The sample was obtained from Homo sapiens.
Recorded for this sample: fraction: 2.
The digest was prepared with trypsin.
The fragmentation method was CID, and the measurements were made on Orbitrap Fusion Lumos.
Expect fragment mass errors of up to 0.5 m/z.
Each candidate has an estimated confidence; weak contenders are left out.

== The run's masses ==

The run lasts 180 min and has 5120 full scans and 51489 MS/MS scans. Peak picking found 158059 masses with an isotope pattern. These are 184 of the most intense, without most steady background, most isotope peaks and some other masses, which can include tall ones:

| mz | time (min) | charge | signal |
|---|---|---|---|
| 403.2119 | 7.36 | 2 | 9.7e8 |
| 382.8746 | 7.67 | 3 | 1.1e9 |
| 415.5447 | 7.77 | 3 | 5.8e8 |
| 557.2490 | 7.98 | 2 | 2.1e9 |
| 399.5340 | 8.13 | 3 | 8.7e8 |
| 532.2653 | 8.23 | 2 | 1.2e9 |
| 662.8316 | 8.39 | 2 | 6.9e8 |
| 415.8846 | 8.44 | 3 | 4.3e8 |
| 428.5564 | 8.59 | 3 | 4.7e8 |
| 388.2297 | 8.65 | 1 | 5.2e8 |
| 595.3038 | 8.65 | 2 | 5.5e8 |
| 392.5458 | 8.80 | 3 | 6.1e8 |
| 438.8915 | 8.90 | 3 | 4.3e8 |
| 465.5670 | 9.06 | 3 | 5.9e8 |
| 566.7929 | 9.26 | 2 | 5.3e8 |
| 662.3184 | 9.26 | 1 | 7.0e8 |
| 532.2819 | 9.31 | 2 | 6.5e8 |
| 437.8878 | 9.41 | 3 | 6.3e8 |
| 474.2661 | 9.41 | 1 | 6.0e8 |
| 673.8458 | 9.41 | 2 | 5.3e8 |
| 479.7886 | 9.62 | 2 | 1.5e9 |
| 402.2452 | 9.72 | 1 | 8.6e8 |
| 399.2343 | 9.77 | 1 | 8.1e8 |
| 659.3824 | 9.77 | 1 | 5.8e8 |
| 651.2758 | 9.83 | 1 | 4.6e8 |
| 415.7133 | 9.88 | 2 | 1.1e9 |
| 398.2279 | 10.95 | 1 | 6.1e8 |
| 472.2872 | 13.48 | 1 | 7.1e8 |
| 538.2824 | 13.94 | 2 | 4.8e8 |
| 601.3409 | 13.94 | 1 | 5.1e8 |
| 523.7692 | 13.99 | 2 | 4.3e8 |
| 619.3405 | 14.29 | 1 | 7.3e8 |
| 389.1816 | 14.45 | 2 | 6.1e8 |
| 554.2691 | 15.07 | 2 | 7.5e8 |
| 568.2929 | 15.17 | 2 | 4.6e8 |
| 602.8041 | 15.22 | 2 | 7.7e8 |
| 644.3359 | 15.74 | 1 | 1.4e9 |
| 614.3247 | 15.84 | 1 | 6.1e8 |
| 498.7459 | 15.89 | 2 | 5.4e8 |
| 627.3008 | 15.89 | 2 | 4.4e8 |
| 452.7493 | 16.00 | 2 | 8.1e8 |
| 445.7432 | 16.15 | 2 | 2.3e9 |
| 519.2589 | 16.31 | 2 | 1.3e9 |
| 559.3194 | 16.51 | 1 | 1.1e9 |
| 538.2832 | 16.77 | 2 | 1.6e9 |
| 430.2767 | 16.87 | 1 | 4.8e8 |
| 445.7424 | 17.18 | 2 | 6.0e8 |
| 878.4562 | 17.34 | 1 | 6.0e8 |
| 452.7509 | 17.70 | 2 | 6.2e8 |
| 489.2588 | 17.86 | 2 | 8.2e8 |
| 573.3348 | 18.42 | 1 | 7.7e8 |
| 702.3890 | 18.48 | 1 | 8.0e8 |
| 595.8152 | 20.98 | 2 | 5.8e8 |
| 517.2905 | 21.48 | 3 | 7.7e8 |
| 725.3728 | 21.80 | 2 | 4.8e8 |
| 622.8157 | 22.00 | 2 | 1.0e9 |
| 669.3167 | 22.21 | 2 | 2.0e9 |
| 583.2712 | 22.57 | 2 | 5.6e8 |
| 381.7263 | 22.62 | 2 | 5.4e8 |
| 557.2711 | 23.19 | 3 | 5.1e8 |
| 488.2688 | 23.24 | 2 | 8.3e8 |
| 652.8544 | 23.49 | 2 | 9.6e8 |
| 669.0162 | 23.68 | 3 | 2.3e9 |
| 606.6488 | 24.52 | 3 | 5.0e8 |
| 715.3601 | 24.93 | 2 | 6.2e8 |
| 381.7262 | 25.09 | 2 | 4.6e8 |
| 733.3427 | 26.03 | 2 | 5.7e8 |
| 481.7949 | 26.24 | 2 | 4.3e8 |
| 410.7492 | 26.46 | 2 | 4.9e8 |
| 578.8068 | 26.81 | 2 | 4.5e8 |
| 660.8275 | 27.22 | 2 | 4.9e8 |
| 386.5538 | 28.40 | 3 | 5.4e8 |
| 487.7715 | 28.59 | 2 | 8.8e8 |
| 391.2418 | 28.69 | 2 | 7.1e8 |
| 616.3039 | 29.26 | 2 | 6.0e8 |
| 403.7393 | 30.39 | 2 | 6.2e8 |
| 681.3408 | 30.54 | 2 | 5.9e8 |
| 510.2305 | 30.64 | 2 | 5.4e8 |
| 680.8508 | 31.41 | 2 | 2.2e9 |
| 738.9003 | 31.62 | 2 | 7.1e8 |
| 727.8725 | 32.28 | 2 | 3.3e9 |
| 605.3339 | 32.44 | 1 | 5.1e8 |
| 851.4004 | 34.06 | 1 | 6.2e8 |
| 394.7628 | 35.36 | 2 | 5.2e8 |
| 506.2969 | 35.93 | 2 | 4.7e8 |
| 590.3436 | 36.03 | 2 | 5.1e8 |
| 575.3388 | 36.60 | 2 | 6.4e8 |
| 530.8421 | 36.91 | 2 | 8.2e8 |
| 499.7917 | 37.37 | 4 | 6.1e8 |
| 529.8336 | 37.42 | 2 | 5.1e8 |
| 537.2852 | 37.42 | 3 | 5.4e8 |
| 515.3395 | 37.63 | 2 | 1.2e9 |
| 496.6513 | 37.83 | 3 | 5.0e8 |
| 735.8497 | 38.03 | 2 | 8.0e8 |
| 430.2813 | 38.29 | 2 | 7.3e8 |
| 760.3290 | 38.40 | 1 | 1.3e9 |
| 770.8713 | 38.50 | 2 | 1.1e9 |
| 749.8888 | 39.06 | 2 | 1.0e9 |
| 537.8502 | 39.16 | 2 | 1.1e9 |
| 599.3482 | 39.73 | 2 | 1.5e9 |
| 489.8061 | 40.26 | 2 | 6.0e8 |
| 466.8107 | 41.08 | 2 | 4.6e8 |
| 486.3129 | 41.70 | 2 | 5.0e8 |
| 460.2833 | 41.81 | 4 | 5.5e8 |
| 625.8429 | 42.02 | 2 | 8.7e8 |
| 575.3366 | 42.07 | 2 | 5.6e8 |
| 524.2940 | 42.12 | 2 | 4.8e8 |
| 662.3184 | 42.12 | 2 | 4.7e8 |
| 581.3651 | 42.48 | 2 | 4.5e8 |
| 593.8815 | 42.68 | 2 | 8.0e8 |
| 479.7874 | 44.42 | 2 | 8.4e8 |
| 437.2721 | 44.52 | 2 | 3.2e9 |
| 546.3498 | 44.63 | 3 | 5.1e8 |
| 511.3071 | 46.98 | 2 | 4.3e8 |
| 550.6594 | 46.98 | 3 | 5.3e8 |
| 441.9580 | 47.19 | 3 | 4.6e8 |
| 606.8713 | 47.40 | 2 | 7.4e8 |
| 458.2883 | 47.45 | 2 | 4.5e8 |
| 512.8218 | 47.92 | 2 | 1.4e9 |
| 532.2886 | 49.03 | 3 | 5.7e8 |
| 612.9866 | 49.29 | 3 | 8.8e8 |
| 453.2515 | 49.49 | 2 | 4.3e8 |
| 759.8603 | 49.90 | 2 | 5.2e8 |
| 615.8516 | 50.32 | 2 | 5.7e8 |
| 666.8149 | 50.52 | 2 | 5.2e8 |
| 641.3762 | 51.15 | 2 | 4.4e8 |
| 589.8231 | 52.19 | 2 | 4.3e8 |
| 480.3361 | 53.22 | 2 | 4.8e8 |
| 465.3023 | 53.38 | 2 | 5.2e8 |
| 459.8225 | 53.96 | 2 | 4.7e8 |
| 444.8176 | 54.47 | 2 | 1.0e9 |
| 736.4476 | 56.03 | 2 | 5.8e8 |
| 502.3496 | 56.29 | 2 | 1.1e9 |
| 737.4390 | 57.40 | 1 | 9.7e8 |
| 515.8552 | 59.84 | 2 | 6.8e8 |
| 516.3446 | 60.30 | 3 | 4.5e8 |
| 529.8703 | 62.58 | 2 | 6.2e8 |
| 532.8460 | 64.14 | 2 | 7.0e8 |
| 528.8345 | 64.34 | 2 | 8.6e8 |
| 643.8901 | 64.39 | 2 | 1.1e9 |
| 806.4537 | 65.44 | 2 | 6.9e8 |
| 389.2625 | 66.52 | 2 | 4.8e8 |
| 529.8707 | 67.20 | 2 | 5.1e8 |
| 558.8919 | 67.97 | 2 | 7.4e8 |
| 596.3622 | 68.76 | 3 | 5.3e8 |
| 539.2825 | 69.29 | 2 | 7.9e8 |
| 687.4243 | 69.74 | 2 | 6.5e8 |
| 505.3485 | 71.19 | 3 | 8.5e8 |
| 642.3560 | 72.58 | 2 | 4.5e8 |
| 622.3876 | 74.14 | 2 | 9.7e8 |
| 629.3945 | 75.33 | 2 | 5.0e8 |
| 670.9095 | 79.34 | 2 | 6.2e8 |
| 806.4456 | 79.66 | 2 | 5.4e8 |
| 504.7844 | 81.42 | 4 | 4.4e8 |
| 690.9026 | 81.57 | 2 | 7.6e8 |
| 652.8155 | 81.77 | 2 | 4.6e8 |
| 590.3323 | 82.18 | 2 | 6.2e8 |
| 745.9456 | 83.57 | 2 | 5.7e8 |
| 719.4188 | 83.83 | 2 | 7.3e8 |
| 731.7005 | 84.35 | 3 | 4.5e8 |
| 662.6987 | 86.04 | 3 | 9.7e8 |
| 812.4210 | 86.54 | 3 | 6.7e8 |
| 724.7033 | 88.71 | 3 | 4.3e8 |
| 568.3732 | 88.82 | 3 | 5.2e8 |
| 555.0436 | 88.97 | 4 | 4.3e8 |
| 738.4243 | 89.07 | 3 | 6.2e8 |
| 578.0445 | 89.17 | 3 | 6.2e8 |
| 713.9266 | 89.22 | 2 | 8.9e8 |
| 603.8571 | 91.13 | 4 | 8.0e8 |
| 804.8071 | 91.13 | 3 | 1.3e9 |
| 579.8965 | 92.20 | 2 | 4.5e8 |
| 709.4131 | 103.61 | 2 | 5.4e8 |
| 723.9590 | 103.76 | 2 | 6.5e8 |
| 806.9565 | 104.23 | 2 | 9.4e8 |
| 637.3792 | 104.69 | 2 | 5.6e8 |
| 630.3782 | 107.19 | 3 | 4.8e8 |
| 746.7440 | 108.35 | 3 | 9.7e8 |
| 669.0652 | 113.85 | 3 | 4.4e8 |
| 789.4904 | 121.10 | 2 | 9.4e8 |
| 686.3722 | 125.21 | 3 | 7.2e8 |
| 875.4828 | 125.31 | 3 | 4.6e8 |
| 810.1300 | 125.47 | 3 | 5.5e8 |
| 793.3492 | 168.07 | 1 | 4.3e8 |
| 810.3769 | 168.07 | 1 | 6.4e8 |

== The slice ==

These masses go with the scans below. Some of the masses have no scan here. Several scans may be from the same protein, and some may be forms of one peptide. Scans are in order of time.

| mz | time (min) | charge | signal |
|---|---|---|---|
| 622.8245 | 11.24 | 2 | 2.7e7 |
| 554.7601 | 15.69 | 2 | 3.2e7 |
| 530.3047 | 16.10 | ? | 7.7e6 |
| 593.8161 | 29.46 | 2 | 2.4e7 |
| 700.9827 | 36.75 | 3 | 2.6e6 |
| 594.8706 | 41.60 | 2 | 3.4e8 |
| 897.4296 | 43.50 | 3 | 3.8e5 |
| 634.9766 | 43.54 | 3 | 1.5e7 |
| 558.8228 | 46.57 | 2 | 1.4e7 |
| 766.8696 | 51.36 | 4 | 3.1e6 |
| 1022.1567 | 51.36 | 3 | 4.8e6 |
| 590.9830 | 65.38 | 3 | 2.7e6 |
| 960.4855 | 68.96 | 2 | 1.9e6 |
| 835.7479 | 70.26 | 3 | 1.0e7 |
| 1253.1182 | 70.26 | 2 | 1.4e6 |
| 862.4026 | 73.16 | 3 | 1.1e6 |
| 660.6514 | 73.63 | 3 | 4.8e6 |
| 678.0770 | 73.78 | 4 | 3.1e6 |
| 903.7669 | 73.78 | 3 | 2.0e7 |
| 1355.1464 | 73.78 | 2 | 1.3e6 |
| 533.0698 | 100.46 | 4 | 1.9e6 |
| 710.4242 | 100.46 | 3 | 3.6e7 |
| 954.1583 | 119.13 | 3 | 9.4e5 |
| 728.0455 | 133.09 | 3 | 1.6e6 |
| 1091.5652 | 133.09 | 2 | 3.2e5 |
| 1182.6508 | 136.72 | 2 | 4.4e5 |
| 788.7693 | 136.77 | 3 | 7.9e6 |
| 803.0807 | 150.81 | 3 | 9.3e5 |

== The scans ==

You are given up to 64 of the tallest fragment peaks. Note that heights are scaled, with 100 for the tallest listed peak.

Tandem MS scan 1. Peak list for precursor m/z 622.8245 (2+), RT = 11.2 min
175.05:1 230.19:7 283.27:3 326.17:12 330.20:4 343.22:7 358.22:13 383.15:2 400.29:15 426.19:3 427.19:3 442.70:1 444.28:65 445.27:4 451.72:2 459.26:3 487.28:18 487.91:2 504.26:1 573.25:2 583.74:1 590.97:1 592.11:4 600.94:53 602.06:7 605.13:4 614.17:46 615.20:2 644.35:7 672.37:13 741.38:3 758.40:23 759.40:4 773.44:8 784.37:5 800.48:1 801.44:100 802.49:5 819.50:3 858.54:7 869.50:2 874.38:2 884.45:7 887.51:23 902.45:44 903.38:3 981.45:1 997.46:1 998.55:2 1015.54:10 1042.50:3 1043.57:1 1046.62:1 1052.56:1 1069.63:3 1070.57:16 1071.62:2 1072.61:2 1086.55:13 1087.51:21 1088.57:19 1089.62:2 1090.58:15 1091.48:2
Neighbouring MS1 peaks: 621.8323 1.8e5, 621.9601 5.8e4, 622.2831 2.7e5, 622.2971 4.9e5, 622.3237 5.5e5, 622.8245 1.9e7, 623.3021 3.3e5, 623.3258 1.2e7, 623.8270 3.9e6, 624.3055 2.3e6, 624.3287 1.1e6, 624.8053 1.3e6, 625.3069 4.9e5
Ion assignments: 326.17 [y3-NH3], 330.20 [a1], 343.22 [y3], 358.22 [b1], 426.19 [y4-H2O], 427.19 [y4-NH3], 444.28 [y4], 445.27 [y4 M+1], 459.26 [a2], 487.28 [b2], 614.17 [precursor-H2O++], 672.37 [b4], 741.38 [y7-NH3], 758.40 [y7], 759.40 [y7 M+1], 773.44 [a5], 784.37 [b5-NH3], 801.44 [b5], 802.49 [b5 M+1], 874.38 [a6], 884.45 [b6-H2O], 887.51 [y8], 902.45 [b6], 903.38 [b6 M+1], 981.45 [b7-H2O], 1042.50 [a8], 1052.56 [b8-H2O], 1070.57 [b8], 1071.62 [b8 M+1]
Call: [TMT6plex]-QENAETPAR, 99%
Source protein: Beta/gamma crystallin domain-containing protein 1 (CRYBG1, Q9Y4K1)

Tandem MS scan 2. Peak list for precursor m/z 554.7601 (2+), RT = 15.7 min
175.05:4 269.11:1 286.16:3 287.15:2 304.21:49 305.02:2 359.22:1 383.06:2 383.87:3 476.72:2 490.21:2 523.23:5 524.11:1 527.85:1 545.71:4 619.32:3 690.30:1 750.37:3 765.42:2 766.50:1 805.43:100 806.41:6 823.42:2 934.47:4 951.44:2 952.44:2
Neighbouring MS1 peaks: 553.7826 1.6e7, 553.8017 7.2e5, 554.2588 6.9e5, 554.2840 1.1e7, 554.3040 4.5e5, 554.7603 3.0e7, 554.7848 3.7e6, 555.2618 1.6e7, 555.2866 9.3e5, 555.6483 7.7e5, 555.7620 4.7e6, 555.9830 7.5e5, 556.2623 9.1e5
Ion assignments: 175.05 [y1], 286.16 [y2-H2O], 304.21 [y2], 359.22 [b1], 545.71 [precursor-H2O++], 750.37 [y6], 805.43 [b5], 806.41 [b5 M+1], 934.47 [b6]
Call: [TMT6plex]-EMEADER, 99%
Source protein: RNA-binding protein 25 (RBM25, P49756)

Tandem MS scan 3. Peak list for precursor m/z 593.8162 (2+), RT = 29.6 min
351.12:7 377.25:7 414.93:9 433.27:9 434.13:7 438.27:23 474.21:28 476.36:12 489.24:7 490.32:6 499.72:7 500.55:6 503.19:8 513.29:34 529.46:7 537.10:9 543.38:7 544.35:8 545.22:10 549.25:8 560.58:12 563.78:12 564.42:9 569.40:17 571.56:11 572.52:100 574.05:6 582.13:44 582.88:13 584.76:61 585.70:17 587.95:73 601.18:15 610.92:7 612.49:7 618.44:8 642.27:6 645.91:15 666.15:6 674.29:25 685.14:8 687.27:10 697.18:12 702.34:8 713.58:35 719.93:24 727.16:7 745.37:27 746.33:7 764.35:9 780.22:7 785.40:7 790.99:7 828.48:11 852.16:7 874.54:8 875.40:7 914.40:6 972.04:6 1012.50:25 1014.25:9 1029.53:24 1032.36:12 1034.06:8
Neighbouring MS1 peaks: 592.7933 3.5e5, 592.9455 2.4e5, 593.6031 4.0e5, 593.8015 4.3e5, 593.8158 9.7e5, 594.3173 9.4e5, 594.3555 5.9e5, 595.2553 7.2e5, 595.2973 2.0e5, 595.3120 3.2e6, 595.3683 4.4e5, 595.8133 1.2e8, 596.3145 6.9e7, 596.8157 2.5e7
Ion assignments: 414.93 [y8++], 474.21 [b2], 513.29 [y5], 545.22 [b3], 584.76 [precursor-H2O++], 642.27 [y6], 674.29 [b4], 713.58 [y7], 745.37 [b5], 746.33 [b5 M+1], 828.48 [y8], 1012.50 [b8]
Call: [TMT6plex]-EDAEAPGIR, 80%
Source protein: Hepatoma-derived growth factor (HDGF, P51858), if the peptide is right

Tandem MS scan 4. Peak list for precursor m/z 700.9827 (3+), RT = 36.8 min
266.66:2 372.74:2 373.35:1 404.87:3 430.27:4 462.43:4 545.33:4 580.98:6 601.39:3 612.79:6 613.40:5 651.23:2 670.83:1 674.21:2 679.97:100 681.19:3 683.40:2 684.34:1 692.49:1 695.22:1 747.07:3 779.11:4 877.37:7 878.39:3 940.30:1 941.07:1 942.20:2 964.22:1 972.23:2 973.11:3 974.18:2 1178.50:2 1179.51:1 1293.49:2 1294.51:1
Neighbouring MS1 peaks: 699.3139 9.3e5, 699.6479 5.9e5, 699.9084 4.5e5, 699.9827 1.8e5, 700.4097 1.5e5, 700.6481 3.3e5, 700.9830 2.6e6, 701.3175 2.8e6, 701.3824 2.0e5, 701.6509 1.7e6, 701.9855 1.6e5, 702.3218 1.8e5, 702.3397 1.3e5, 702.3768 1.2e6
Ion assignments: 266.66 [y2++], 404.87 [y4++], 430.27 [b2], 462.43 [y5++], 545.33 [b3], 580.98 [b8-H2O++], 612.79 [y7++], 779.11 [y10++], 877.37 [b6], 878.39 [b6 M+1], 1178.50 [b8], 1179.51 [b8 M+1], 1293.49 [b9], 1294.51 [b9 M+1]
Call: [TMT6plex]-AEDC[Carbamidomethyl]GDWDDM[Oxidation]EK[TMT6plex]R, 99%
Source protein: Beta/gamma crystallin domain-containing protein 1 (CRYBG1, Q9Y4K1)

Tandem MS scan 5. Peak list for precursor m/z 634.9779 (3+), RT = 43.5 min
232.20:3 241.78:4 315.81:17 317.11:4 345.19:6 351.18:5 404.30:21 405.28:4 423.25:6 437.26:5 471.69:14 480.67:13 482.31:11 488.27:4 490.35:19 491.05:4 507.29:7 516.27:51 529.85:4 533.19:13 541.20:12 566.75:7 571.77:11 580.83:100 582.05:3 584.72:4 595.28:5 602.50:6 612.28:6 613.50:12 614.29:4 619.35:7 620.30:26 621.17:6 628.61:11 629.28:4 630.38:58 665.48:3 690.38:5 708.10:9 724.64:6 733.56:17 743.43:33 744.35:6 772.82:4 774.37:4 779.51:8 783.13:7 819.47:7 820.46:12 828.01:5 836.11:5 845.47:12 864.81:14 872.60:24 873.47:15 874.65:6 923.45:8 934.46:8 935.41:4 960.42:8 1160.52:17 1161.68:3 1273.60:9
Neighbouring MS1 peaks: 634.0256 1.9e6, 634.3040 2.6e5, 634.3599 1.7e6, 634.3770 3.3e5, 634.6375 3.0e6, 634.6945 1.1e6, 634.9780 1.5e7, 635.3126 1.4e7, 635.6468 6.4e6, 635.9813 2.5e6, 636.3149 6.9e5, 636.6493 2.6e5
Ion assignments: 315.81 [y6++], 404.30 [y4], 405.28 [y4 M+1], 471.69 [b8-H2O++], 480.67 [b8++], 507.29 [b9-H2O++], 516.27 [b9++], 529.85 [y10++], 533.19 [y5 or b3], 571.77 [b10-H2O++], 580.83 [b10++], 612.28 [y6-H2O], 620.30 [b4], 621.17 [b4 M+1], 630.38 [y6], 743.43 [y7], 744.35 [y7 M+1], 774.37 [b6], 820.46 [b15-H2O++], 845.47 [b7], 864.81 [b16++], 872.60 [y8], 873.47 [y8 M+1], 960.42 [b8], 1160.52 [b10], 1161.68 [b10 M+1], 1273.60 [b11]
Call: [TMT6plex]-STDSPGADAELPESAAR, 99%
Source protein: Beta/gamma crystallin domain-containing protein 1 (CRYBG1, Q9Y4K1)

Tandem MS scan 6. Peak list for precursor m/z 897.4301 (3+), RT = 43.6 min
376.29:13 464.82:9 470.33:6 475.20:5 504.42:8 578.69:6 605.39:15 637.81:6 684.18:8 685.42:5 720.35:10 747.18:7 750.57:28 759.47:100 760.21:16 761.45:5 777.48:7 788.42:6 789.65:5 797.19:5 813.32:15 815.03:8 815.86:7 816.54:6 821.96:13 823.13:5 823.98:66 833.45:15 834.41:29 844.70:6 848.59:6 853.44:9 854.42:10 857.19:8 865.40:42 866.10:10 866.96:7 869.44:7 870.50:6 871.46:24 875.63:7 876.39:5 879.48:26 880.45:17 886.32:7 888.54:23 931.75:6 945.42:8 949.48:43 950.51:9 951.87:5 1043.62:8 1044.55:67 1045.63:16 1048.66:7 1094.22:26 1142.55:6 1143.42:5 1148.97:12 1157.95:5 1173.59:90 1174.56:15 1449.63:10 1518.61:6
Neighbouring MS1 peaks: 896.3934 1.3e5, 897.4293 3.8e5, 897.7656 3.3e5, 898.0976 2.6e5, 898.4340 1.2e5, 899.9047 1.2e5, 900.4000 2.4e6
Ion assignments: 376.29 [y1], 475.20 [y7++], 504.42 [y2], 605.39 [y3], 637.81 [y10-H2O++], 720.35 [y4], 750.57 [y12-H2O++], 759.47 [y12++], 777.48 [y5], 815.03 [y13-H2O++], 816.54 [y6-H2O], 821.96 [b13++], 823.98 [y13++], 834.41 [y6], 871.46 [b14++ or b6-NH3], 888.54 [b6], 945.42 [b7], 949.48 [y7], 950.51 [y7 M+1], 1043.62 [b18++], 1044.55 [b8], 1045.63 [b8 M+1], 1048.66 [y8], 1094.22 [b19++], 1148.97 [b20-H2O++], 1173.59 [b9], 1174.56 [b9 M+1]
Call: [TMT6plex]-EGTENQGVEPQDEVDGGDTQK[TMT6plex], 99%
Source protein: 1-phosphatidylinositol 3-phosphate 5-kinase (PIKFYVE, Q9Y2I7)

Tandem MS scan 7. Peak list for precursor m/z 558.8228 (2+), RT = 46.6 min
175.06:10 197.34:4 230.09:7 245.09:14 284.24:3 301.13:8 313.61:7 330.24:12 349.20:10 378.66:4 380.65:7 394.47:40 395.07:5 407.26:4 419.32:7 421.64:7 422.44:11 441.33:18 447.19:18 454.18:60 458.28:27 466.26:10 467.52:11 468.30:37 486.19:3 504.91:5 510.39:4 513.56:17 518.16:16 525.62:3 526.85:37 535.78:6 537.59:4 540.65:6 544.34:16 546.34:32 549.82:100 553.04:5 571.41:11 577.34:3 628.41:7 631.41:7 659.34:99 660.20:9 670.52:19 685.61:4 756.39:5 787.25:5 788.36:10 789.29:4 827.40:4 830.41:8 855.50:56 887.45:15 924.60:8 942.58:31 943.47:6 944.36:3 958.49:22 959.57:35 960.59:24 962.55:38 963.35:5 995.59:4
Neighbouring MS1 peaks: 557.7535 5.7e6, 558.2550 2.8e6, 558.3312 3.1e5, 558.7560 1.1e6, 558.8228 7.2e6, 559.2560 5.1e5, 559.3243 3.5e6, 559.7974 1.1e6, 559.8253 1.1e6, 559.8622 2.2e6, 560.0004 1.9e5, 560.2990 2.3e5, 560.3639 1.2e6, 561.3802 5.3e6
Ion assignments: 175.06 [y1], 245.09 [y2-NH3], 419.32 [a2], 441.33 [y4-NH3], 447.19 [b2], 458.28 [y4], 546.34 [b3], 549.82 [precursor-H2O++], 571.41 [y5], 631.41 [a4], 659.34 [b4], 660.20 [b4 M+1], 670.52 [y6], 756.39 [b5], 830.41 [y7], 855.50 [b6], 924.60 [b7-H2O], 942.58 [b7], 943.47 [b7 M+1]
Call: [TMT6plex]-GC[Carbamidomethyl]VLPVSR, 99%
Source protein: Beta/gamma crystallin domain-containing protein 1 (CRYBG1, Q9Y4K1)

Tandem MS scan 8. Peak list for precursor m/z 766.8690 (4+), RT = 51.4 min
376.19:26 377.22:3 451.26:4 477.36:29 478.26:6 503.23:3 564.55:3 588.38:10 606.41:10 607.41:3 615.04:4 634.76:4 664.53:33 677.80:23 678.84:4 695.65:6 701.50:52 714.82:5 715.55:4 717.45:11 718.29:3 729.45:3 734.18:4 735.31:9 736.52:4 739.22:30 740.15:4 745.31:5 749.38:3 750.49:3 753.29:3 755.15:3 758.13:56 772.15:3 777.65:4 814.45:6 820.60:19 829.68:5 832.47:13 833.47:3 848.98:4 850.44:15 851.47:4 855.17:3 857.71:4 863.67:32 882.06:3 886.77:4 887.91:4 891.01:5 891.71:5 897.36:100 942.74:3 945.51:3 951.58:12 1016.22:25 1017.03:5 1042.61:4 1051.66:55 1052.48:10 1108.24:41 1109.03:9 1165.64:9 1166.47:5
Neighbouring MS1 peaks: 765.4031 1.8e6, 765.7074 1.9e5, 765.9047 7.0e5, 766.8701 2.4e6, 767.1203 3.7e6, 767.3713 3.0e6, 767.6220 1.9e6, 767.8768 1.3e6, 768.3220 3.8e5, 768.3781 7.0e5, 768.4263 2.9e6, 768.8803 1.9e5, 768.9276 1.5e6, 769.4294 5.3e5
Ion assignments: 376.19 [y1], 377.22 [y1 M+1], 451.26 [b7++], 477.36 [y2], 478.26 [y2 M+1], 503.23 [b3], 588.38 [y3-H2O], 606.41 [y3], 607.41 [y3 M+1], 664.53 [b11++], 717.45 [y4-H2O or a6], 735.31 [y4], 745.31 [b6], 820.60 [b14-H2O++], 832.47 [y5-H2O], 850.44 [y5], 851.47 [y5 M+1], 945.51 [y6-H2O], 951.58 [b16++], 1016.22 [b17++], 1051.66 [b18++], 1108.24 [b19++], 1165.64 [b20++]
Call: [TMT6plex]-ASN[Deamidated]GNARPETVTNDDEEALDEETK[TMT6plex], 90%
Source protein: RNA-binding protein 25 (RBM25, P49756)

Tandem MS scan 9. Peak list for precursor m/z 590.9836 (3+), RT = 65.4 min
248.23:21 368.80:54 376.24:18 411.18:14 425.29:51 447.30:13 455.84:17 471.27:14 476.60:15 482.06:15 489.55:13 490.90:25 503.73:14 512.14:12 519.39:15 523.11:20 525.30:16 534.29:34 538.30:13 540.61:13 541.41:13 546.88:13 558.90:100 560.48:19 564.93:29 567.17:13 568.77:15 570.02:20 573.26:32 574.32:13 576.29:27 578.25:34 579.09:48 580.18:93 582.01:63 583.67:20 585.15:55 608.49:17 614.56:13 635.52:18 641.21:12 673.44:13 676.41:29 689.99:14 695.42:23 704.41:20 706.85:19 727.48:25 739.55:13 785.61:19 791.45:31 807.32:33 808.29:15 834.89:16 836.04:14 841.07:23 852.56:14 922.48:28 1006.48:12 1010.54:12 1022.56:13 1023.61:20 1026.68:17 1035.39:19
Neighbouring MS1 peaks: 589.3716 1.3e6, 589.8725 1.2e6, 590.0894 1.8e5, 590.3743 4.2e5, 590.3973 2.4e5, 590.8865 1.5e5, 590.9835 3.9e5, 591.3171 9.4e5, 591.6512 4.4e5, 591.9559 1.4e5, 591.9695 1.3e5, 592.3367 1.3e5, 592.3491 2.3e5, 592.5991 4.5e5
Ion assignments: 368.80 [b4++], 425.29 [b5++], 471.27 [b2], 490.90 [b6++], 534.29 [b7++], 580.18 [a3], 582.01 [y10++], 608.49 [b3], 704.41 [y6], 706.85 [b10++], 791.45 [y7], 922.48 [y8], 1035.39 [y9]
Call: [TMT6plex]-LQHQLMSTEDALR, 99%
Source protein: CAP-Gly domain-containing linker protein 2 (CLIP2, Q9UDT6)

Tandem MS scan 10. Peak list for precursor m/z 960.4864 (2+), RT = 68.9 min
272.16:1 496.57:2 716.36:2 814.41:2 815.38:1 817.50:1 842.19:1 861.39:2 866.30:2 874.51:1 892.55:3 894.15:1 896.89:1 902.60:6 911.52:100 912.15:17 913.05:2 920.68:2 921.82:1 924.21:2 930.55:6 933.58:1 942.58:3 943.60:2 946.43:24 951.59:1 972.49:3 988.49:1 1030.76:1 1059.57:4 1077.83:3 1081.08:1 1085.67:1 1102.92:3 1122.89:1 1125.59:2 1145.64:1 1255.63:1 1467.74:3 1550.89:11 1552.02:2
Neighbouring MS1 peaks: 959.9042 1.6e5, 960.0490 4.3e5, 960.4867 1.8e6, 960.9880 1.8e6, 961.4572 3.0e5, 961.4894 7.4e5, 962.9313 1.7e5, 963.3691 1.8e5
Ion assignments: 272.16 [y2], 861.39 [y7], 892.55 [y8-H3PO4], 902.60 [a7], 911.52 [precursor-H3PO4++], 930.55 [b7], 972.49 [y8-H2O], 1059.57 [b8], 1255.63 [b10], 1467.74 [b12], 1550.89 [b13-H3PO4], 1552.02 [b13-H3PO4 M+1]
Call: [TMT6plex]-TEGAQVDEPVVIT[Phospho]PR, 98%
Source protein: Beta/gamma crystallin domain-containing protein 1 (CRYBG1, Q9Y4K1)

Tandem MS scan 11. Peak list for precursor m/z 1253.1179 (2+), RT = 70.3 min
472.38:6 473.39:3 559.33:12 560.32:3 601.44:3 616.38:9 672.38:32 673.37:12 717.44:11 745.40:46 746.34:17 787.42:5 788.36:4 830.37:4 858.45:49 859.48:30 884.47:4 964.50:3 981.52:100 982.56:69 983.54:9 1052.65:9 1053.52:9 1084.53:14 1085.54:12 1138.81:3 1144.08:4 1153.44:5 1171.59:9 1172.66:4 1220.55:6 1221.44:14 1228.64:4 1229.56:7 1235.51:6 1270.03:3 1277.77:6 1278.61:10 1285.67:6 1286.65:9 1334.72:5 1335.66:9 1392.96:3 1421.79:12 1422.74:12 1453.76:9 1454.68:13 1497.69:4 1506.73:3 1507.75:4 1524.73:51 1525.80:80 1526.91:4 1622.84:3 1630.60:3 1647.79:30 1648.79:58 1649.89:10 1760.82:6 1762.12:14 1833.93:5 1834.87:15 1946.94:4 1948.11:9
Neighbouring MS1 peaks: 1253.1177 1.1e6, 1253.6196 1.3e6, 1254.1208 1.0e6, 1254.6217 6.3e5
Ion assignments: 472.38 [y4], 559.33 [b3], 560.32 [b3 M+1], 601.44 [y5], 616.38 [b4], 672.38 [y6], 673.37 [y6 M+1], 717.44 [a5], 745.40 [b5], 746.34 [b5 M+1], 787.42 [y7], 830.37 [a6], 858.45 [b6], 859.48 [b6 M+1], 884.47 [y8], 964.50 [y9-NH3], 981.52 [y9], 982.56 [y9 M+1], 1052.65 [y10], 1084.53 [b8], 1153.44 [b9-H2O], 1171.59 [b9], 1172.66 [b9 M+1], 1220.55 [y12], 1228.64 [b10], 1277.77 [y13], 1285.67 [b11], 1334.72 [y14], 1421.79 [y15], 1422.74 [y15 M+1], 1453.76 [b13], 1506.73 [b14-H2O], 1507.75 [b14-NH3], 1524.73 [b14], 1647.79 [y17], 1760.82 [y18], 1833.93 [b17], 1946.94 [y20]
Call: [TMT6plex]-EAEGELPESGGPAAPPDAELSPR, 99%
Source protein: Beta/gamma crystallin domain-containing protein 1 (CRYBG1, Q9Y4K1)

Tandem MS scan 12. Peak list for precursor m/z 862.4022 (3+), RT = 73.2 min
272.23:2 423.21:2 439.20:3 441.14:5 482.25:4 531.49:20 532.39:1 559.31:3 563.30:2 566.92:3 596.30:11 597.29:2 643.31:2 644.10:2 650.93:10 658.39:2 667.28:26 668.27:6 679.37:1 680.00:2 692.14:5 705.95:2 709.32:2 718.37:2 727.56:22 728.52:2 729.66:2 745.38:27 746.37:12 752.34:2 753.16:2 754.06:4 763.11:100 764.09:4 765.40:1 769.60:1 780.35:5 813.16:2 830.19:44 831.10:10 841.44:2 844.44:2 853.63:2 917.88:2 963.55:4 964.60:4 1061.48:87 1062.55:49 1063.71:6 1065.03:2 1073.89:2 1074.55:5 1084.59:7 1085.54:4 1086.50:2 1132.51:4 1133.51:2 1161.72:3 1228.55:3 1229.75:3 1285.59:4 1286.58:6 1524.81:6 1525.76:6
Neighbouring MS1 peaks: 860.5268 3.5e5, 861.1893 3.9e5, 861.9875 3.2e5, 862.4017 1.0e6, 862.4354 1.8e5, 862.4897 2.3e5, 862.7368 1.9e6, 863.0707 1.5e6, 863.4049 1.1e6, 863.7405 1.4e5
Compared with scan 11, the neutral mass is about 79.96 Da heavier. The peaks in common include scan 11's b3, b5, b8, b10, b11 and b14. Shifted by that mass: that scan's y6 to 752.34, y9 to 1061.48, y10 to 1132.51.
Ion assignments: 272.23 [y2], 439.20 [y3], 482.25 [y9-H3PO4++], 531.49 [y9++], 559.31 [b3], 566.92 [y10++], 643.31 [b11++], 650.93 [y12++], 718.37 [b13-H2O++], 727.56 [b13++], 745.38 [b5], 746.37 [b5 M+1], 752.34 [y6], 754.06 [b14-H2O++], 763.11 [b14++], 830.19 [precursor-H3PO4+++], 963.55 [y9-H3PO4], 1061.48 [y9], 1062.55 [y9 M+1], 1084.59 [b8], 1085.54 [b8 M+1], 1132.51 [y10], 1133.51 [y10 M+1], 1228.55 [b10], 1285.59 [b11], 1524.81 [b14], 1525.76 [b14 M+1]
Call: [TMT6plex]-EAEGELPESGGPAAPPDAELS[Phospho]PR, 98%
Source protein: Beta/gamma crystallin domain-containing protein 1 (CRYBG1, Q9Y4K1)

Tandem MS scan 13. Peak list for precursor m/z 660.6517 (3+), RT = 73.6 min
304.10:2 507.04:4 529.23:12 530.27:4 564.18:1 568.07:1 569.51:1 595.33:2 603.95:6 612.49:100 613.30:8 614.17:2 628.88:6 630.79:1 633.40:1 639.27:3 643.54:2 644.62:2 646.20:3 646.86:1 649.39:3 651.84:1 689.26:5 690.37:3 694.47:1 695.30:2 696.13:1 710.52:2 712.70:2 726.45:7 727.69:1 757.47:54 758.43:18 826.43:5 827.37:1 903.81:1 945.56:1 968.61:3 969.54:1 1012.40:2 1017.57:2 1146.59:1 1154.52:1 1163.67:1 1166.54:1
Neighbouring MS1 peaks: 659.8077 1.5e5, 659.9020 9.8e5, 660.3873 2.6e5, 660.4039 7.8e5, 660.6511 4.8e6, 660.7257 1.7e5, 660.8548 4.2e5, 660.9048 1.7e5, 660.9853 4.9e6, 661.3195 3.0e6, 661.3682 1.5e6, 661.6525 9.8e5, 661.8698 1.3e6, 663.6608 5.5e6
Ion assignments: 507.04 [y7++], 529.23 [y4 or b3], 612.49 [y9++], 646.20 [b9++], 689.26 [y5], 690.37 [y5 M+1], 757.47 [b5], 758.43 [b5 M+1], 968.61 [b7], 969.54 [b7 M+1], 1012.40 [y7]
Call: [TMT6plex]-DALLDPNWHC[Carbamidomethyl]PPC[Carbamidomethyl]R, 99%
Source protein: Cell division cycle-associated protein 7 (CDCA7, Q9BWT1)

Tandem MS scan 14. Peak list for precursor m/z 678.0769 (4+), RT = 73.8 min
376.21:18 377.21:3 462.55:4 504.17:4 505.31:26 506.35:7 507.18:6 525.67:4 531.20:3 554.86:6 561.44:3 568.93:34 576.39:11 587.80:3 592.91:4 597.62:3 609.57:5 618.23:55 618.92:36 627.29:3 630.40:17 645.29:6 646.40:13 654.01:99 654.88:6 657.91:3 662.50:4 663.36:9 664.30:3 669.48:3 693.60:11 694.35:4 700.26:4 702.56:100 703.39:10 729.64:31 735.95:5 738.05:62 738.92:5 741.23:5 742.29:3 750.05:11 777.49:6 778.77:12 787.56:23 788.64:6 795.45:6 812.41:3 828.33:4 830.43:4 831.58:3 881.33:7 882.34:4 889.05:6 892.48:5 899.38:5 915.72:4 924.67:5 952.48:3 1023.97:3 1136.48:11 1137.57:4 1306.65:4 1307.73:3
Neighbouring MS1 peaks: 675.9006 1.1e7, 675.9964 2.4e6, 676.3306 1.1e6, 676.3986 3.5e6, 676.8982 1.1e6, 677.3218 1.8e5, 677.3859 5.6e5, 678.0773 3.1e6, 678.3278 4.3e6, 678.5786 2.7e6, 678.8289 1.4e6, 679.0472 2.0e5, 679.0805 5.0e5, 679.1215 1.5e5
Ion assignments: 376.21 [y1], 377.21 [y1 M+1], 505.31 [y2], 506.35 [y2 M+1], 531.20 [b3], 568.93 [b8++], 576.39 [y3], 618.23 [b9++], 630.40 [b4], 646.40 [y4-NH3], 654.01 [y11++], 663.36 [y4], 664.30 [y4 M+1], 693.60 [b11-H2O++ or y12-H2O++], 702.56 [y12++ or b11++], 738.05 [y13++], 777.49 [b5], 787.56 [y14++], 892.48 [b6], 1023.97 [b18++], 1136.48 [b8], 1137.57 [b8 M+1]
Call: [TMT6plex]-DDAVFDDEVAPNAASDNASAEK[TMT6plex], 99%
Source protein: Beta/gamma crystallin domain-containing protein 1 (CRYBG1, Q9Y4K1)

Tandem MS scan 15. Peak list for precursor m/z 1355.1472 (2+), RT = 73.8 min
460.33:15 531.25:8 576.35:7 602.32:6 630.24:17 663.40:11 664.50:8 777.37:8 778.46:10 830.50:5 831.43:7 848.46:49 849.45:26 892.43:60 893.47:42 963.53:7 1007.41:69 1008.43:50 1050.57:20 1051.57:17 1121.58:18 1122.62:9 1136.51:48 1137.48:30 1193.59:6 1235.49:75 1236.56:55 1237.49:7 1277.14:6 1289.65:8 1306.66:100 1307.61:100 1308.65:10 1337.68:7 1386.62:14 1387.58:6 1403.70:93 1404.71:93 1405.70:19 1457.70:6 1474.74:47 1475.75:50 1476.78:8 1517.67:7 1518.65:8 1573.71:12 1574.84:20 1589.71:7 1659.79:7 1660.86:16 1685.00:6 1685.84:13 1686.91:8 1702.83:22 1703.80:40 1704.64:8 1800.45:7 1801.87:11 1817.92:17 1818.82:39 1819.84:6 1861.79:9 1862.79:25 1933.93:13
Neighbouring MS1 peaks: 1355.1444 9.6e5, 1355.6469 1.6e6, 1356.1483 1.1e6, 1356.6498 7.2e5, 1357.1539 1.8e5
Same neutral mass as scan 14, in a different charge state and at about the same time. Recurring here: scan 14's b3, b4, b5, b6, b8, y3 and y4.
Ion assignments: 460.33 [b2], 531.25 [b3], 576.35 [y3], 602.32 [a4], 630.24 [b4], 663.40 [y4], 777.37 [b5], 778.46 [y14-H2O++], 830.50 [y6-H2O], 831.43 [y6-NH3], 848.46 [y6], 849.45 [y6 M+1], 892.43 [b6], 893.47 [b6 M+1], 963.53 [y7], 1007.41 [b7], 1008.43 [b7 M+1], 1050.57 [y8], 1051.57 [y8 M+1], 1121.58 [y9], 1122.62 [y9 M+1], 1136.51 [b8], 1137.48 [b8 M+1], 1235.49 [b9], 1236.56 [b9 M+1], 1289.65 [y11-NH3], 1306.66 [y11], 1307.61 [y11 M+1], 1386.62 [y12-NH3 or b11-NH3], 1403.70 [y12], 1404.71 [y12 M+1], 1457.70 [y13-NH3], 1474.74 [y13], 1475.75 [y13 M+1], 1517.67 [b12], 1518.65 [b12 M+1], 1573.71 [y14], 1659.79 [b14], 1685.84 [y15-NH3], 1686.91 [y15-NH3 M+1], 1702.83 [y15], 1817.92 [y16], 1861.79 [b16]
Call: [TMT6plex]-DDAVFDDEVAPNAASDNASAEK[TMT6plex], 99%
Source protein: Beta/gamma crystallin domain-containing protein 1 (CRYBG1, Q9Y4K1)

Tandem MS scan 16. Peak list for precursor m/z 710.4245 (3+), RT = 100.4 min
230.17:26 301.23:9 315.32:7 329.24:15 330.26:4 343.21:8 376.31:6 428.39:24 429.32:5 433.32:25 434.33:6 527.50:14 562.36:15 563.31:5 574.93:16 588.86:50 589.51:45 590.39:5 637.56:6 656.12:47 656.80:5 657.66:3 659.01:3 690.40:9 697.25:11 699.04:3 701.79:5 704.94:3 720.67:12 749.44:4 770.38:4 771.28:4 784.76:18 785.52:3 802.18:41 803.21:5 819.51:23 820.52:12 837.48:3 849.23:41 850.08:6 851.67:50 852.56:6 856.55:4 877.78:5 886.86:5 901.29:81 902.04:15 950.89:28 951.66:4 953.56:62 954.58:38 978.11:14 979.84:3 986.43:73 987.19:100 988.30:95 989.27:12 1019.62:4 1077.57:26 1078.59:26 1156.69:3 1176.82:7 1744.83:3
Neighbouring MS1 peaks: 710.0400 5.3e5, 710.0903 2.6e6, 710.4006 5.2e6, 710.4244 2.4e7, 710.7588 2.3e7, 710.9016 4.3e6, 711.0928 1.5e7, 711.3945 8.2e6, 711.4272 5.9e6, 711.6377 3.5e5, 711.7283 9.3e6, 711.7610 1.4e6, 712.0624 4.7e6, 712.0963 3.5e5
Ion assignments: 301.23 [a1], 329.24 [b1], 376.31 [y1], 428.39 [b2], 429.32 [b2 M+1], 433.32 [y2], 434.33 [y2 M+1], 527.50 [b3], 562.36 [y3], 563.31 [y3 M+1], 588.86 [b6++], 637.56 [b7++], 656.12 [y7++], 690.40 [b4], 720.67 [y8++], 784.76 [b9++], 802.18 [y9++], 819.51 [b5], 820.52 [b5 M+1], 849.23 [b10++], 851.67 [y10++], 856.55 [y5], 877.78 [b11++], 901.29 [y11++], 953.56 [y6], 954.58 [y6 M+1], 1176.82 [b6]
Call: [TMT6plex]-VVVYEK[TMT6plex]PFFEGK[TMT6plex], 99%
Source protein: Beta/gamma crystallin domain-containing protein 1 (CRYBG1, Q9Y4K1)

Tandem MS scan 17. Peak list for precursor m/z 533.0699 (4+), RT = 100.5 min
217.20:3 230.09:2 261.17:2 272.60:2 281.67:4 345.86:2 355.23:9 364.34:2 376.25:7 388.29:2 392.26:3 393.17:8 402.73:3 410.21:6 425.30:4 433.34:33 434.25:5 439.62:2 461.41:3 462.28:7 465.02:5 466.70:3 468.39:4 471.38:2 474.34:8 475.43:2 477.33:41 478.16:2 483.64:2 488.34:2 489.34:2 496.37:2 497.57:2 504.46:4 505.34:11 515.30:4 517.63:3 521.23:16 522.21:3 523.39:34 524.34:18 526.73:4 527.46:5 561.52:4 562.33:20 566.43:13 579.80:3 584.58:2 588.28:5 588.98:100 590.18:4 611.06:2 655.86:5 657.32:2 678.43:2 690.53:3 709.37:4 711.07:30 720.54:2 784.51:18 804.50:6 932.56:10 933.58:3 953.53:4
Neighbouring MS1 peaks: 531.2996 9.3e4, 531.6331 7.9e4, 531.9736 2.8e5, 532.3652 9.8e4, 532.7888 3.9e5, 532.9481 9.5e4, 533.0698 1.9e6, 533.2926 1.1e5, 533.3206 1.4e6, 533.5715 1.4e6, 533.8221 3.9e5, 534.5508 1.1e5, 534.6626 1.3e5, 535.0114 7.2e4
The same neutral mass as scan 16, in a different charge state and at about the same time. The peaks in common include that scan's b4, b6++, b9++, y1, y2, y3, y6 and y8++.
Ion assignments: 355.23 [y4++], 376.25 [y1], 433.34 [y2], 434.25 [y2 M+1], 477.33 [y6++], 527.46 [b3], 562.33 [y3], 588.98 [b6++], 690.53 [b4], 709.37 [y4], 711.07 [b8++], 720.54 [y8++], 784.51 [b9++], 953.53 [y6]
Call: [TMT6plex]-VVVYEK[TMT6plex]PFFEGK[TMT6plex], 99%
Source protein: Beta/gamma crystallin domain-containing protein 1 (CRYBG1, Q9Y4K1)

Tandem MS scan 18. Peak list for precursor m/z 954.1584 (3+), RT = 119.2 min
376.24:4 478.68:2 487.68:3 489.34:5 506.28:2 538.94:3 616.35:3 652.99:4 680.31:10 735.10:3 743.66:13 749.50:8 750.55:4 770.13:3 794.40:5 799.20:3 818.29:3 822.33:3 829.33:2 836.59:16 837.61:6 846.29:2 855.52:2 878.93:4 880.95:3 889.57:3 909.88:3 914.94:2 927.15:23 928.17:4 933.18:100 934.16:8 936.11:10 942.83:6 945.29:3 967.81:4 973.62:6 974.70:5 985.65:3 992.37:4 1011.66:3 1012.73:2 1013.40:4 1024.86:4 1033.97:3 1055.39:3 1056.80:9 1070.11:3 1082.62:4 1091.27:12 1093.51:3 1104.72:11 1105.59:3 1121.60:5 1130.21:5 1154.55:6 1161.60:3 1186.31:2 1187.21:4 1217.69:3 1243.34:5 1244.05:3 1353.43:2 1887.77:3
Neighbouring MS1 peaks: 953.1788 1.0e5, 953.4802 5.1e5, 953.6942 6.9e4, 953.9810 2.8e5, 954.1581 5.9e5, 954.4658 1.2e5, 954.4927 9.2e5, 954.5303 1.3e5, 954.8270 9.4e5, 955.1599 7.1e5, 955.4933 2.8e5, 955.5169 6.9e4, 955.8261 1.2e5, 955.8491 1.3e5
Ion assignments: 376.24 [y1], 489.34 [y2], 680.31 [b4], 743.66 [b11++], 749.50 [y4], 750.55 [y4 M+1], 794.40 [b5], 822.33 [b13++], 836.59 [y5], 837.61 [y5 M+1], 878.93 [b14++], 973.62 [y6], 985.65 [y15++], 992.37 [b7], 1033.97 [y16++], 1056.80 [b17++], 1091.27 [y17++], 1093.51 [b8], 1104.72 [y7], 1105.59 [y7 M+1], 1130.21 [b18++], 1217.69 [y8], 1243.34 [b20++], 1887.77 [b15]
Call: [TMT6plex]-STM[Oxidation]DNPTTTQYASLMHSFILK[TMT6plex], 99%
Source protein: Dynein light chain roadblock-type 1 (DYNLRB1, Q9NP97)

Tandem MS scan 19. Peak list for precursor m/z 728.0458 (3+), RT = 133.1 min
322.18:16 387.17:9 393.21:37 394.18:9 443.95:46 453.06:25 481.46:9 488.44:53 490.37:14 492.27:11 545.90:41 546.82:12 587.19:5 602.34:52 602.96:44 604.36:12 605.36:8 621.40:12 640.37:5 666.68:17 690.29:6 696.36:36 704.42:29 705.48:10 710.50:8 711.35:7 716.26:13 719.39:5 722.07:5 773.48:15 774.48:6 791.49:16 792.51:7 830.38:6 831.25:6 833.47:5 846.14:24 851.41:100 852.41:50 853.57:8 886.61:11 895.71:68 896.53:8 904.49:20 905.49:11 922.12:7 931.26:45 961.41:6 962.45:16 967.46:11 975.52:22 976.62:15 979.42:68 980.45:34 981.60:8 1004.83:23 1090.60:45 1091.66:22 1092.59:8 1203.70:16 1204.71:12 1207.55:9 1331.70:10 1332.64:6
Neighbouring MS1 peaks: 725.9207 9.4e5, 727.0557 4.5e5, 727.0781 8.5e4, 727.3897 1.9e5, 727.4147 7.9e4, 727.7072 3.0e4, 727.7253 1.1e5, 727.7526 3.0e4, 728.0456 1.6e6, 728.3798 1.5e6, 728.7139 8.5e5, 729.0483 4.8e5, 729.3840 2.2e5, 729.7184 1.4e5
Ion assignments: 322.18 [y2], 393.21 [y3], 394.18 [y3 M+1], 481.46 [y8-H2O++], 488.44 [b7++], 490.37 [y8++], 492.27 [y4], 545.90 [b8++], 602.34 [b9++], 604.36 [y10++ or y5-NH3], 605.36 [b3], 621.40 [y5], 666.68 [b10++], 696.36 [y12++], 704.42 [b4], 705.48 [b4 M+1], 719.39 [y6-NH3], 722.07 [precursor-H2O+++], 773.48 [b5-H2O], 774.48 [b5-H2O M+1], 791.49 [b5], 792.51 [b5 M+1], 833.47 [y7-H2O], 846.14 [b13++], 851.41 [y7], 852.41 [y7 M+1], 886.61 [b14-H2O++ or b6-H2O], 895.71 [b14++], 904.49 [b6], 905.49 [b6 M+1], 922.12 [b15-H2O++], 931.26 [b15++], 961.41 [y8-H2O], 962.45 [y8-NH3], 975.52 [b7], 976.62 [b7 M+1], 979.42 [y8], 980.45 [y8 M+1], 1004.83 [b16++], 1090.60 [b8], 1091.66 [b8 M+1], 1203.70 [b9], 1204.71 [b9 M+1], 1207.55 [y10], 1331.70 [b10], 1332.64 [b10 M+1]
Call: [TMT6plex]-VFEVSLADLQN[Deamidated]DEVAFR, 90%
Source protein: Small ribosomal subunit protein eS1 (RPS3A, P61247)

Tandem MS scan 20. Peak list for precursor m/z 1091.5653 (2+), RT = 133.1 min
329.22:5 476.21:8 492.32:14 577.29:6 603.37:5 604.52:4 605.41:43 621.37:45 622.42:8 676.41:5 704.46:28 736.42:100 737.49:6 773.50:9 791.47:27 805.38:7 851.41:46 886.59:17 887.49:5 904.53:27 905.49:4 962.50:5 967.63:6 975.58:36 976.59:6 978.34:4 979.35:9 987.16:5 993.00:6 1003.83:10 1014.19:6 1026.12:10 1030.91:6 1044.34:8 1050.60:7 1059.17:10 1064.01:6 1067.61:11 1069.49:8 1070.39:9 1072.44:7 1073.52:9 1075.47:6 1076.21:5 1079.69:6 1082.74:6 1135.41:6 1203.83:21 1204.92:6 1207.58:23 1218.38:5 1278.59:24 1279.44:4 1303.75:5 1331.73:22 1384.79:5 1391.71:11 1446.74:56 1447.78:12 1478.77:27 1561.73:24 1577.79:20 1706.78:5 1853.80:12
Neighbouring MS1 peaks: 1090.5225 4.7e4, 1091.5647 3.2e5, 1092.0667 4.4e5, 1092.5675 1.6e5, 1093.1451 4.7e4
Same neutral mass as scan 19, at another charge and at about the same time. The peaks in common include that scan's b7, b9, b10, y4, y5, y7, y8 and y10.
Ion assignments: 329.22 [b1], 476.21 [b2], 492.32 [y4], 577.29 [a3], 603.37 [y5-H2O], 605.41 [b3], 621.37 [y5], 622.42 [y5 M+1], 676.41 [a4], 704.46 [b4], 736.42 [y6], 737.49 [y6 M+1], 773.50 [b5-H2O], 791.47 [b5], 851.41 [y7], 886.59 [b6-H2O], 904.53 [b6], 905.49 [b6 M+1], 962.50 [y8-NH3], 975.58 [b7], 976.59 [b7 M+1], 979.35 [y8], 1075.47 [y9-NH3], 1082.74 [precursor-H2O++], 1203.83 [b9], 1204.92 [b9 M+1], 1207.58 [y10], 1278.59 [y11], 1279.44 [y11 M+1], 1303.75 [a10], 1331.73 [b10], 1391.71 [y12], 1446.74 [b11], 1447.78 [b11 M+1], 1478.77 [y13], 1561.73 [b12], 1577.79 [y14], 1706.78 [y15], 1853.80 [y16]
Call: [TMT6plex]-VFEVSLADLQN[Deamidated]DEVAFR, 99%
Source protein: Small ribosomal subunit protein eS1 (RPS3A, P61247)

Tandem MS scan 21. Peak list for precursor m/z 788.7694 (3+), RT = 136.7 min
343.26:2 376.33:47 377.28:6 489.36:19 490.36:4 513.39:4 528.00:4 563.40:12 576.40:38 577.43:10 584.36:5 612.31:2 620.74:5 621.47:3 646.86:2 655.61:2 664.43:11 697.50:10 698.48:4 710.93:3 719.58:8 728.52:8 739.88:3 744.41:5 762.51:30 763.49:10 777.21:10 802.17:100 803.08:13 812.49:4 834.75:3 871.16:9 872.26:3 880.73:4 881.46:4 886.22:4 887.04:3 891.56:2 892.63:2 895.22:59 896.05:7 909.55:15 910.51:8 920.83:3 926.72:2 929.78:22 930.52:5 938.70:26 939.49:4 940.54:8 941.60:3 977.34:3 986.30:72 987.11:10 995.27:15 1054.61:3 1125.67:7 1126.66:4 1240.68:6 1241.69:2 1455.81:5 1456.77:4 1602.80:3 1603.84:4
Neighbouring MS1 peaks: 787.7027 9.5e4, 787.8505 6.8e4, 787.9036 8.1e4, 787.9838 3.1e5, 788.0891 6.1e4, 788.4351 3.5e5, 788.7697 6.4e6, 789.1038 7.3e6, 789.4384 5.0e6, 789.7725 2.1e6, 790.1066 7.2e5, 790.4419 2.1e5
Ion assignments: 343.26 [b1], 376.33 [y1], 377.28 [y1 M+1], 489.36 [y2], 490.36 [y2 M+1], 513.39 [b3], 528.00 [b8++], 563.40 [b9++], 576.40 [y3], 577.43 [y3 M+1], 584.36 [b4], 646.86 [y9-H2O++], 664.43 [b11++], 697.50 [b5], 698.48 [b5 M+1], 719.58 [b12-H2O++], 728.52 [b12++], 744.41 [y4-H2O], 762.51 [y4], 763.49 [y4 M+1], 777.21 [y11++], 802.17 [b13++], 812.49 [b6], 895.22 [b14++], 909.55 [y5], 910.51 [y5 M+1], 926.72 [y14++], 929.78 [b15-H2O++], 938.70 [b15++], 940.54 [b7], 941.60 [b7 M+1], 986.30 [b16-H2O++], 995.27 [b16++], 1054.61 [b8], 1125.67 [b9], 1126.66 [b9 M+1], 1240.68 [b10], 1241.69 [b10 M+1], 1455.81 [b12], 1456.77 [b12 M+1], 1602.80 [b13]
Call: [TMT6plex]-LGLALDQNADSQFWSLK[TMT6plex], 99%
Source protein: Beta/gamma crystallin domain-containing protein 1 (CRYBG1, Q9Y4K1)

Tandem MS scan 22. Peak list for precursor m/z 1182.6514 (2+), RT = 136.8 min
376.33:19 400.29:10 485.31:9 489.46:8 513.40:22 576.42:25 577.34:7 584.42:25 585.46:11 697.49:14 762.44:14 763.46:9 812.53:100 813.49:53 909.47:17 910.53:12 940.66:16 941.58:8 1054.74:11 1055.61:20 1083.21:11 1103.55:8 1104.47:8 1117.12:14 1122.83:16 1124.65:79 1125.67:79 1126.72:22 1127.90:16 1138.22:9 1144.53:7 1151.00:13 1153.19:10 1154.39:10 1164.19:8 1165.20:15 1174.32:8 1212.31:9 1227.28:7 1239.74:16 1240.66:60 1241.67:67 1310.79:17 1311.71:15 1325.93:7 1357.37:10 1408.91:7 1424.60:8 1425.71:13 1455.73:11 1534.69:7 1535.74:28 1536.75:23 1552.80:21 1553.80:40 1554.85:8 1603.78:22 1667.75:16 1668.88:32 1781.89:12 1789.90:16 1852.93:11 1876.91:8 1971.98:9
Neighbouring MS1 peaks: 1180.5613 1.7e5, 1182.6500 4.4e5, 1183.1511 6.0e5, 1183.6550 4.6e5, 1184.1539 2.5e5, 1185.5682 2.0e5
The same neutral mass as scan 21, in a different charge state and at about the same time. Recurring here: that scan's b8, b10, b12, y1, y2, y3, y4 and y5.
Ion assignments: 376.33 [y1], 400.29 [b2], 485.31 [a3], 489.46 [y2], 513.40 [b3], 576.42 [y3], 577.34 [y3 M+1], 584.42 [b4], 585.46 [b4 M+1], 697.49 [b5], 762.44 [y4], 812.53 [b6], 813.49 [b6 M+1], 909.47 [y5], 910.53 [y5 M+1], 940.66 [b7], 941.58 [b7 M+1], 1054.74 [b8], 1124.65 [y7], 1239.74 [y8], 1240.66 [b10], 1310.79 [y9], 1311.71 [y9 M+1], 1455.73 [b12], 1534.69 [y11-H2O], 1535.74 [y11-NH3], 1536.75 [y11-NH3 M+1], 1552.80 [y11], 1667.75 [y12], 1971.98 [b16-NH3]
Call: [TMT6plex]-LGLALDQNADSQFWSLK[TMT6plex], 99%
Source protein: Beta/gamma crystallin domain-containing protein 1 (CRYBG1, Q9Y4K1)

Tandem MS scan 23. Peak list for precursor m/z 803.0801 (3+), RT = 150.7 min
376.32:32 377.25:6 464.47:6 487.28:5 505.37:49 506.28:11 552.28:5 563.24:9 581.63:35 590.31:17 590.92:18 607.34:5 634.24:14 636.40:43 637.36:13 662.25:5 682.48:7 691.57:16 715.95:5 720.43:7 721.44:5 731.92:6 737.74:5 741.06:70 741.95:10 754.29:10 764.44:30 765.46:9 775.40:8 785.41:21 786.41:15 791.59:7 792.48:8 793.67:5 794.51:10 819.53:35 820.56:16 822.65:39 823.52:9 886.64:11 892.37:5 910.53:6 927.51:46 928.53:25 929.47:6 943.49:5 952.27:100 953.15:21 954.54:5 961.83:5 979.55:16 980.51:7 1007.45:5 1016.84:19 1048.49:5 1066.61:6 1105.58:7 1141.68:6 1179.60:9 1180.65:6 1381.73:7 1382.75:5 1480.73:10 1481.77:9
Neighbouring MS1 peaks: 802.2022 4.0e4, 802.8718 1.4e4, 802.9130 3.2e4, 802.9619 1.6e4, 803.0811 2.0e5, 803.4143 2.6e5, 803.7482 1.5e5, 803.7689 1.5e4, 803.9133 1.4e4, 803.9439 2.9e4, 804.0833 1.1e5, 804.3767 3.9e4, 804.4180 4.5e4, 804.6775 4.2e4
Ion assignments: 376.32 [y1], 464.47 [y5++], 487.28 [y2-H2O], 505.37 [y2], 506.28 [y2 M+1], 581.63 [b8-H2O++], 590.31 [b8++], 607.34 [b3], 634.24 [b9++], 636.40 [y3], 637.36 [y3 M+1], 682.48 [b10-H2O++], 691.57 [b10++], 720.43 [b4], 731.92 [b11-H2O++], 741.06 [b11++], 764.44 [y4], 765.46 [y4 M+1], 791.59 [a5], 819.53 [b5], 820.56 [b5 M+1], 822.65 [b12++], 886.64 [b13++], 910.53 [y5-NH3], 927.51 [y5], 928.53 [y5 M+1], 952.27 [b14++], 979.55 [b6], 980.51 [b6 M+1], 1016.84 [b15++], 1048.49 [b7-H2O], 1066.61 [b7], 1141.68 [y7], 1179.60 [b8], 1180.65 [b8 M+1], 1381.73 [b10], 1382.75 [b10 M+1], 1480.73 [b11], 1481.77 [b11 M+1]
Call: [TMT6plex]-FTELVC[Carbamidomethyl]SLSDVYQMEK[TMT6plex], 99%
Source protein: Protein-tyrosine kinase 2-beta (PTK2B, Q14289)

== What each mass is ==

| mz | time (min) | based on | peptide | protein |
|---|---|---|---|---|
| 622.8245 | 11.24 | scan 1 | [TMT6plex]-QENAETPAR | CRYBG1 |
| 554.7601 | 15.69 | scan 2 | [TMT6plex]-EMEADER | RBM25 |
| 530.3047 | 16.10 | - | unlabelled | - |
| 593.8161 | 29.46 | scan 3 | [TMT6plex]-EDAEAPGIR (uncertain) | HDGF, if the peptide is right |
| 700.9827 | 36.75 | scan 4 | [TMT6plex]-AEDC[Carbamidomethyl]GDWDDM[Oxidation]EK[TMT6plex]R | CRYBG1 |
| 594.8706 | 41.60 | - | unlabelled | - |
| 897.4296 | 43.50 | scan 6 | [TMT6plex]-EGTENQGVEPQDEVDGGDTQK[TMT6plex] | PIKFYVE |
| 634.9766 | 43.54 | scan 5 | [TMT6plex]-STDSPGADAELPESAAR | CRYBG1 |
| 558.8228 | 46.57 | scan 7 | [TMT6plex]-GC[Carbamidomethyl]VLPVSR | CRYBG1 |
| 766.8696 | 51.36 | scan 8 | [TMT6plex]-ASN[Deamidated]GNARPETVTNDDEEALDEETK[TMT6plex] | RBM25 |
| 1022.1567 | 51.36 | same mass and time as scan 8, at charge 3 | [TMT6plex]-ASN[Deamidated]GNARPETVTNDDEEALDEETK[TMT6plex] | RBM25 |
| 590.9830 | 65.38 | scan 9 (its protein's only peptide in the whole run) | [TMT6plex]-LQHQLMSTEDALR | CLIP2 (rests on one peptide) |
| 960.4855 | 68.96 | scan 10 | [TMT6plex]-TEGAQVDEPVVIT[Phospho]PR | CRYBG1 |
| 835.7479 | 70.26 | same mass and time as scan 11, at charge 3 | [TMT6plex]-EAEGELPESGGPAAPPDAELSPR | CRYBG1 |
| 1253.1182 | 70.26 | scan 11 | [TMT6plex]-EAEGELPESGGPAAPPDAELSPR | CRYBG1 |
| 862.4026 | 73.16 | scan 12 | [TMT6plex]-EAEGELPESGGPAAPPDAELS[Phospho]PR | CRYBG1 |
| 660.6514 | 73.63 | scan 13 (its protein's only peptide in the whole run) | [TMT6plex]-DALLDPNWHC[Carbamidomethyl]PPC[Carbamidomethyl]R | CDCA7 (rests on one peptide) |
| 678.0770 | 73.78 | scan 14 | [TMT6plex]-DDAVFDDEVAPNAASDNASAEK[TMT6plex] | CRYBG1 |
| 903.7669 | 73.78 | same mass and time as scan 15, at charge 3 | [TMT6plex]-DDAVFDDEVAPNAASDNASAEK[TMT6plex] | CRYBG1 |
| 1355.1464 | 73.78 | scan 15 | [TMT6plex]-DDAVFDDEVAPNAASDNASAEK[TMT6plex] | CRYBG1 |
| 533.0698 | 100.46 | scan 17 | [TMT6plex]-VVVYEK[TMT6plex]PFFEGK[TMT6plex] | CRYBG1 |
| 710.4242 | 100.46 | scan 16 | [TMT6plex]-VVVYEK[TMT6plex]PFFEGK[TMT6plex] | CRYBG1 |
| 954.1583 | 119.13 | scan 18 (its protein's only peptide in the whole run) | [TMT6plex]-STM[Oxidation]DNPTTTQYASLMHSFILK[TMT6plex] | DYNLRB1 (rests on one peptide) |
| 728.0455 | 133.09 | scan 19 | [TMT6plex]-VFEVSLADLQN[Deamidated]DEVAFR | RPS3A |
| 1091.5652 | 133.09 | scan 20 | [TMT6plex]-VFEVSLADLQN[Deamidated]DEVAFR | RPS3A |
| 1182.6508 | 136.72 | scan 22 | [TMT6plex]-LGLALDQNADSQFWSLK[TMT6plex] | CRYBG1 |
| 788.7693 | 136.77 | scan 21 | [TMT6plex]-LGLALDQNADSQFWSLK[TMT6plex] | CRYBG1 |
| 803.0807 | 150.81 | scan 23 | [TMT6plex]-FTELVC[Carbamidomethyl]SLSDVYQMEK[TMT6plex] | PTK2B |

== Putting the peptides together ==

- Scans 1, 4, 5, 7, 10, 11, 12, 14, 15, 16, 17, 21 and 22: 9 peptides of Beta/gamma crystallin domain-containing protein 1 (CRYBG1, Q9Y4K1). These scans cover residues 192-214, 265-273, 385-412, 427-465, 910-917, 1628-1639 and 2066-2082 of its 2131 residues.
- Scans 2 and 8: 2 peptides of RNA-binding protein 25 (RBM25, P49756). These scans cover residues 178-201 and 528-534 of its 843 residues.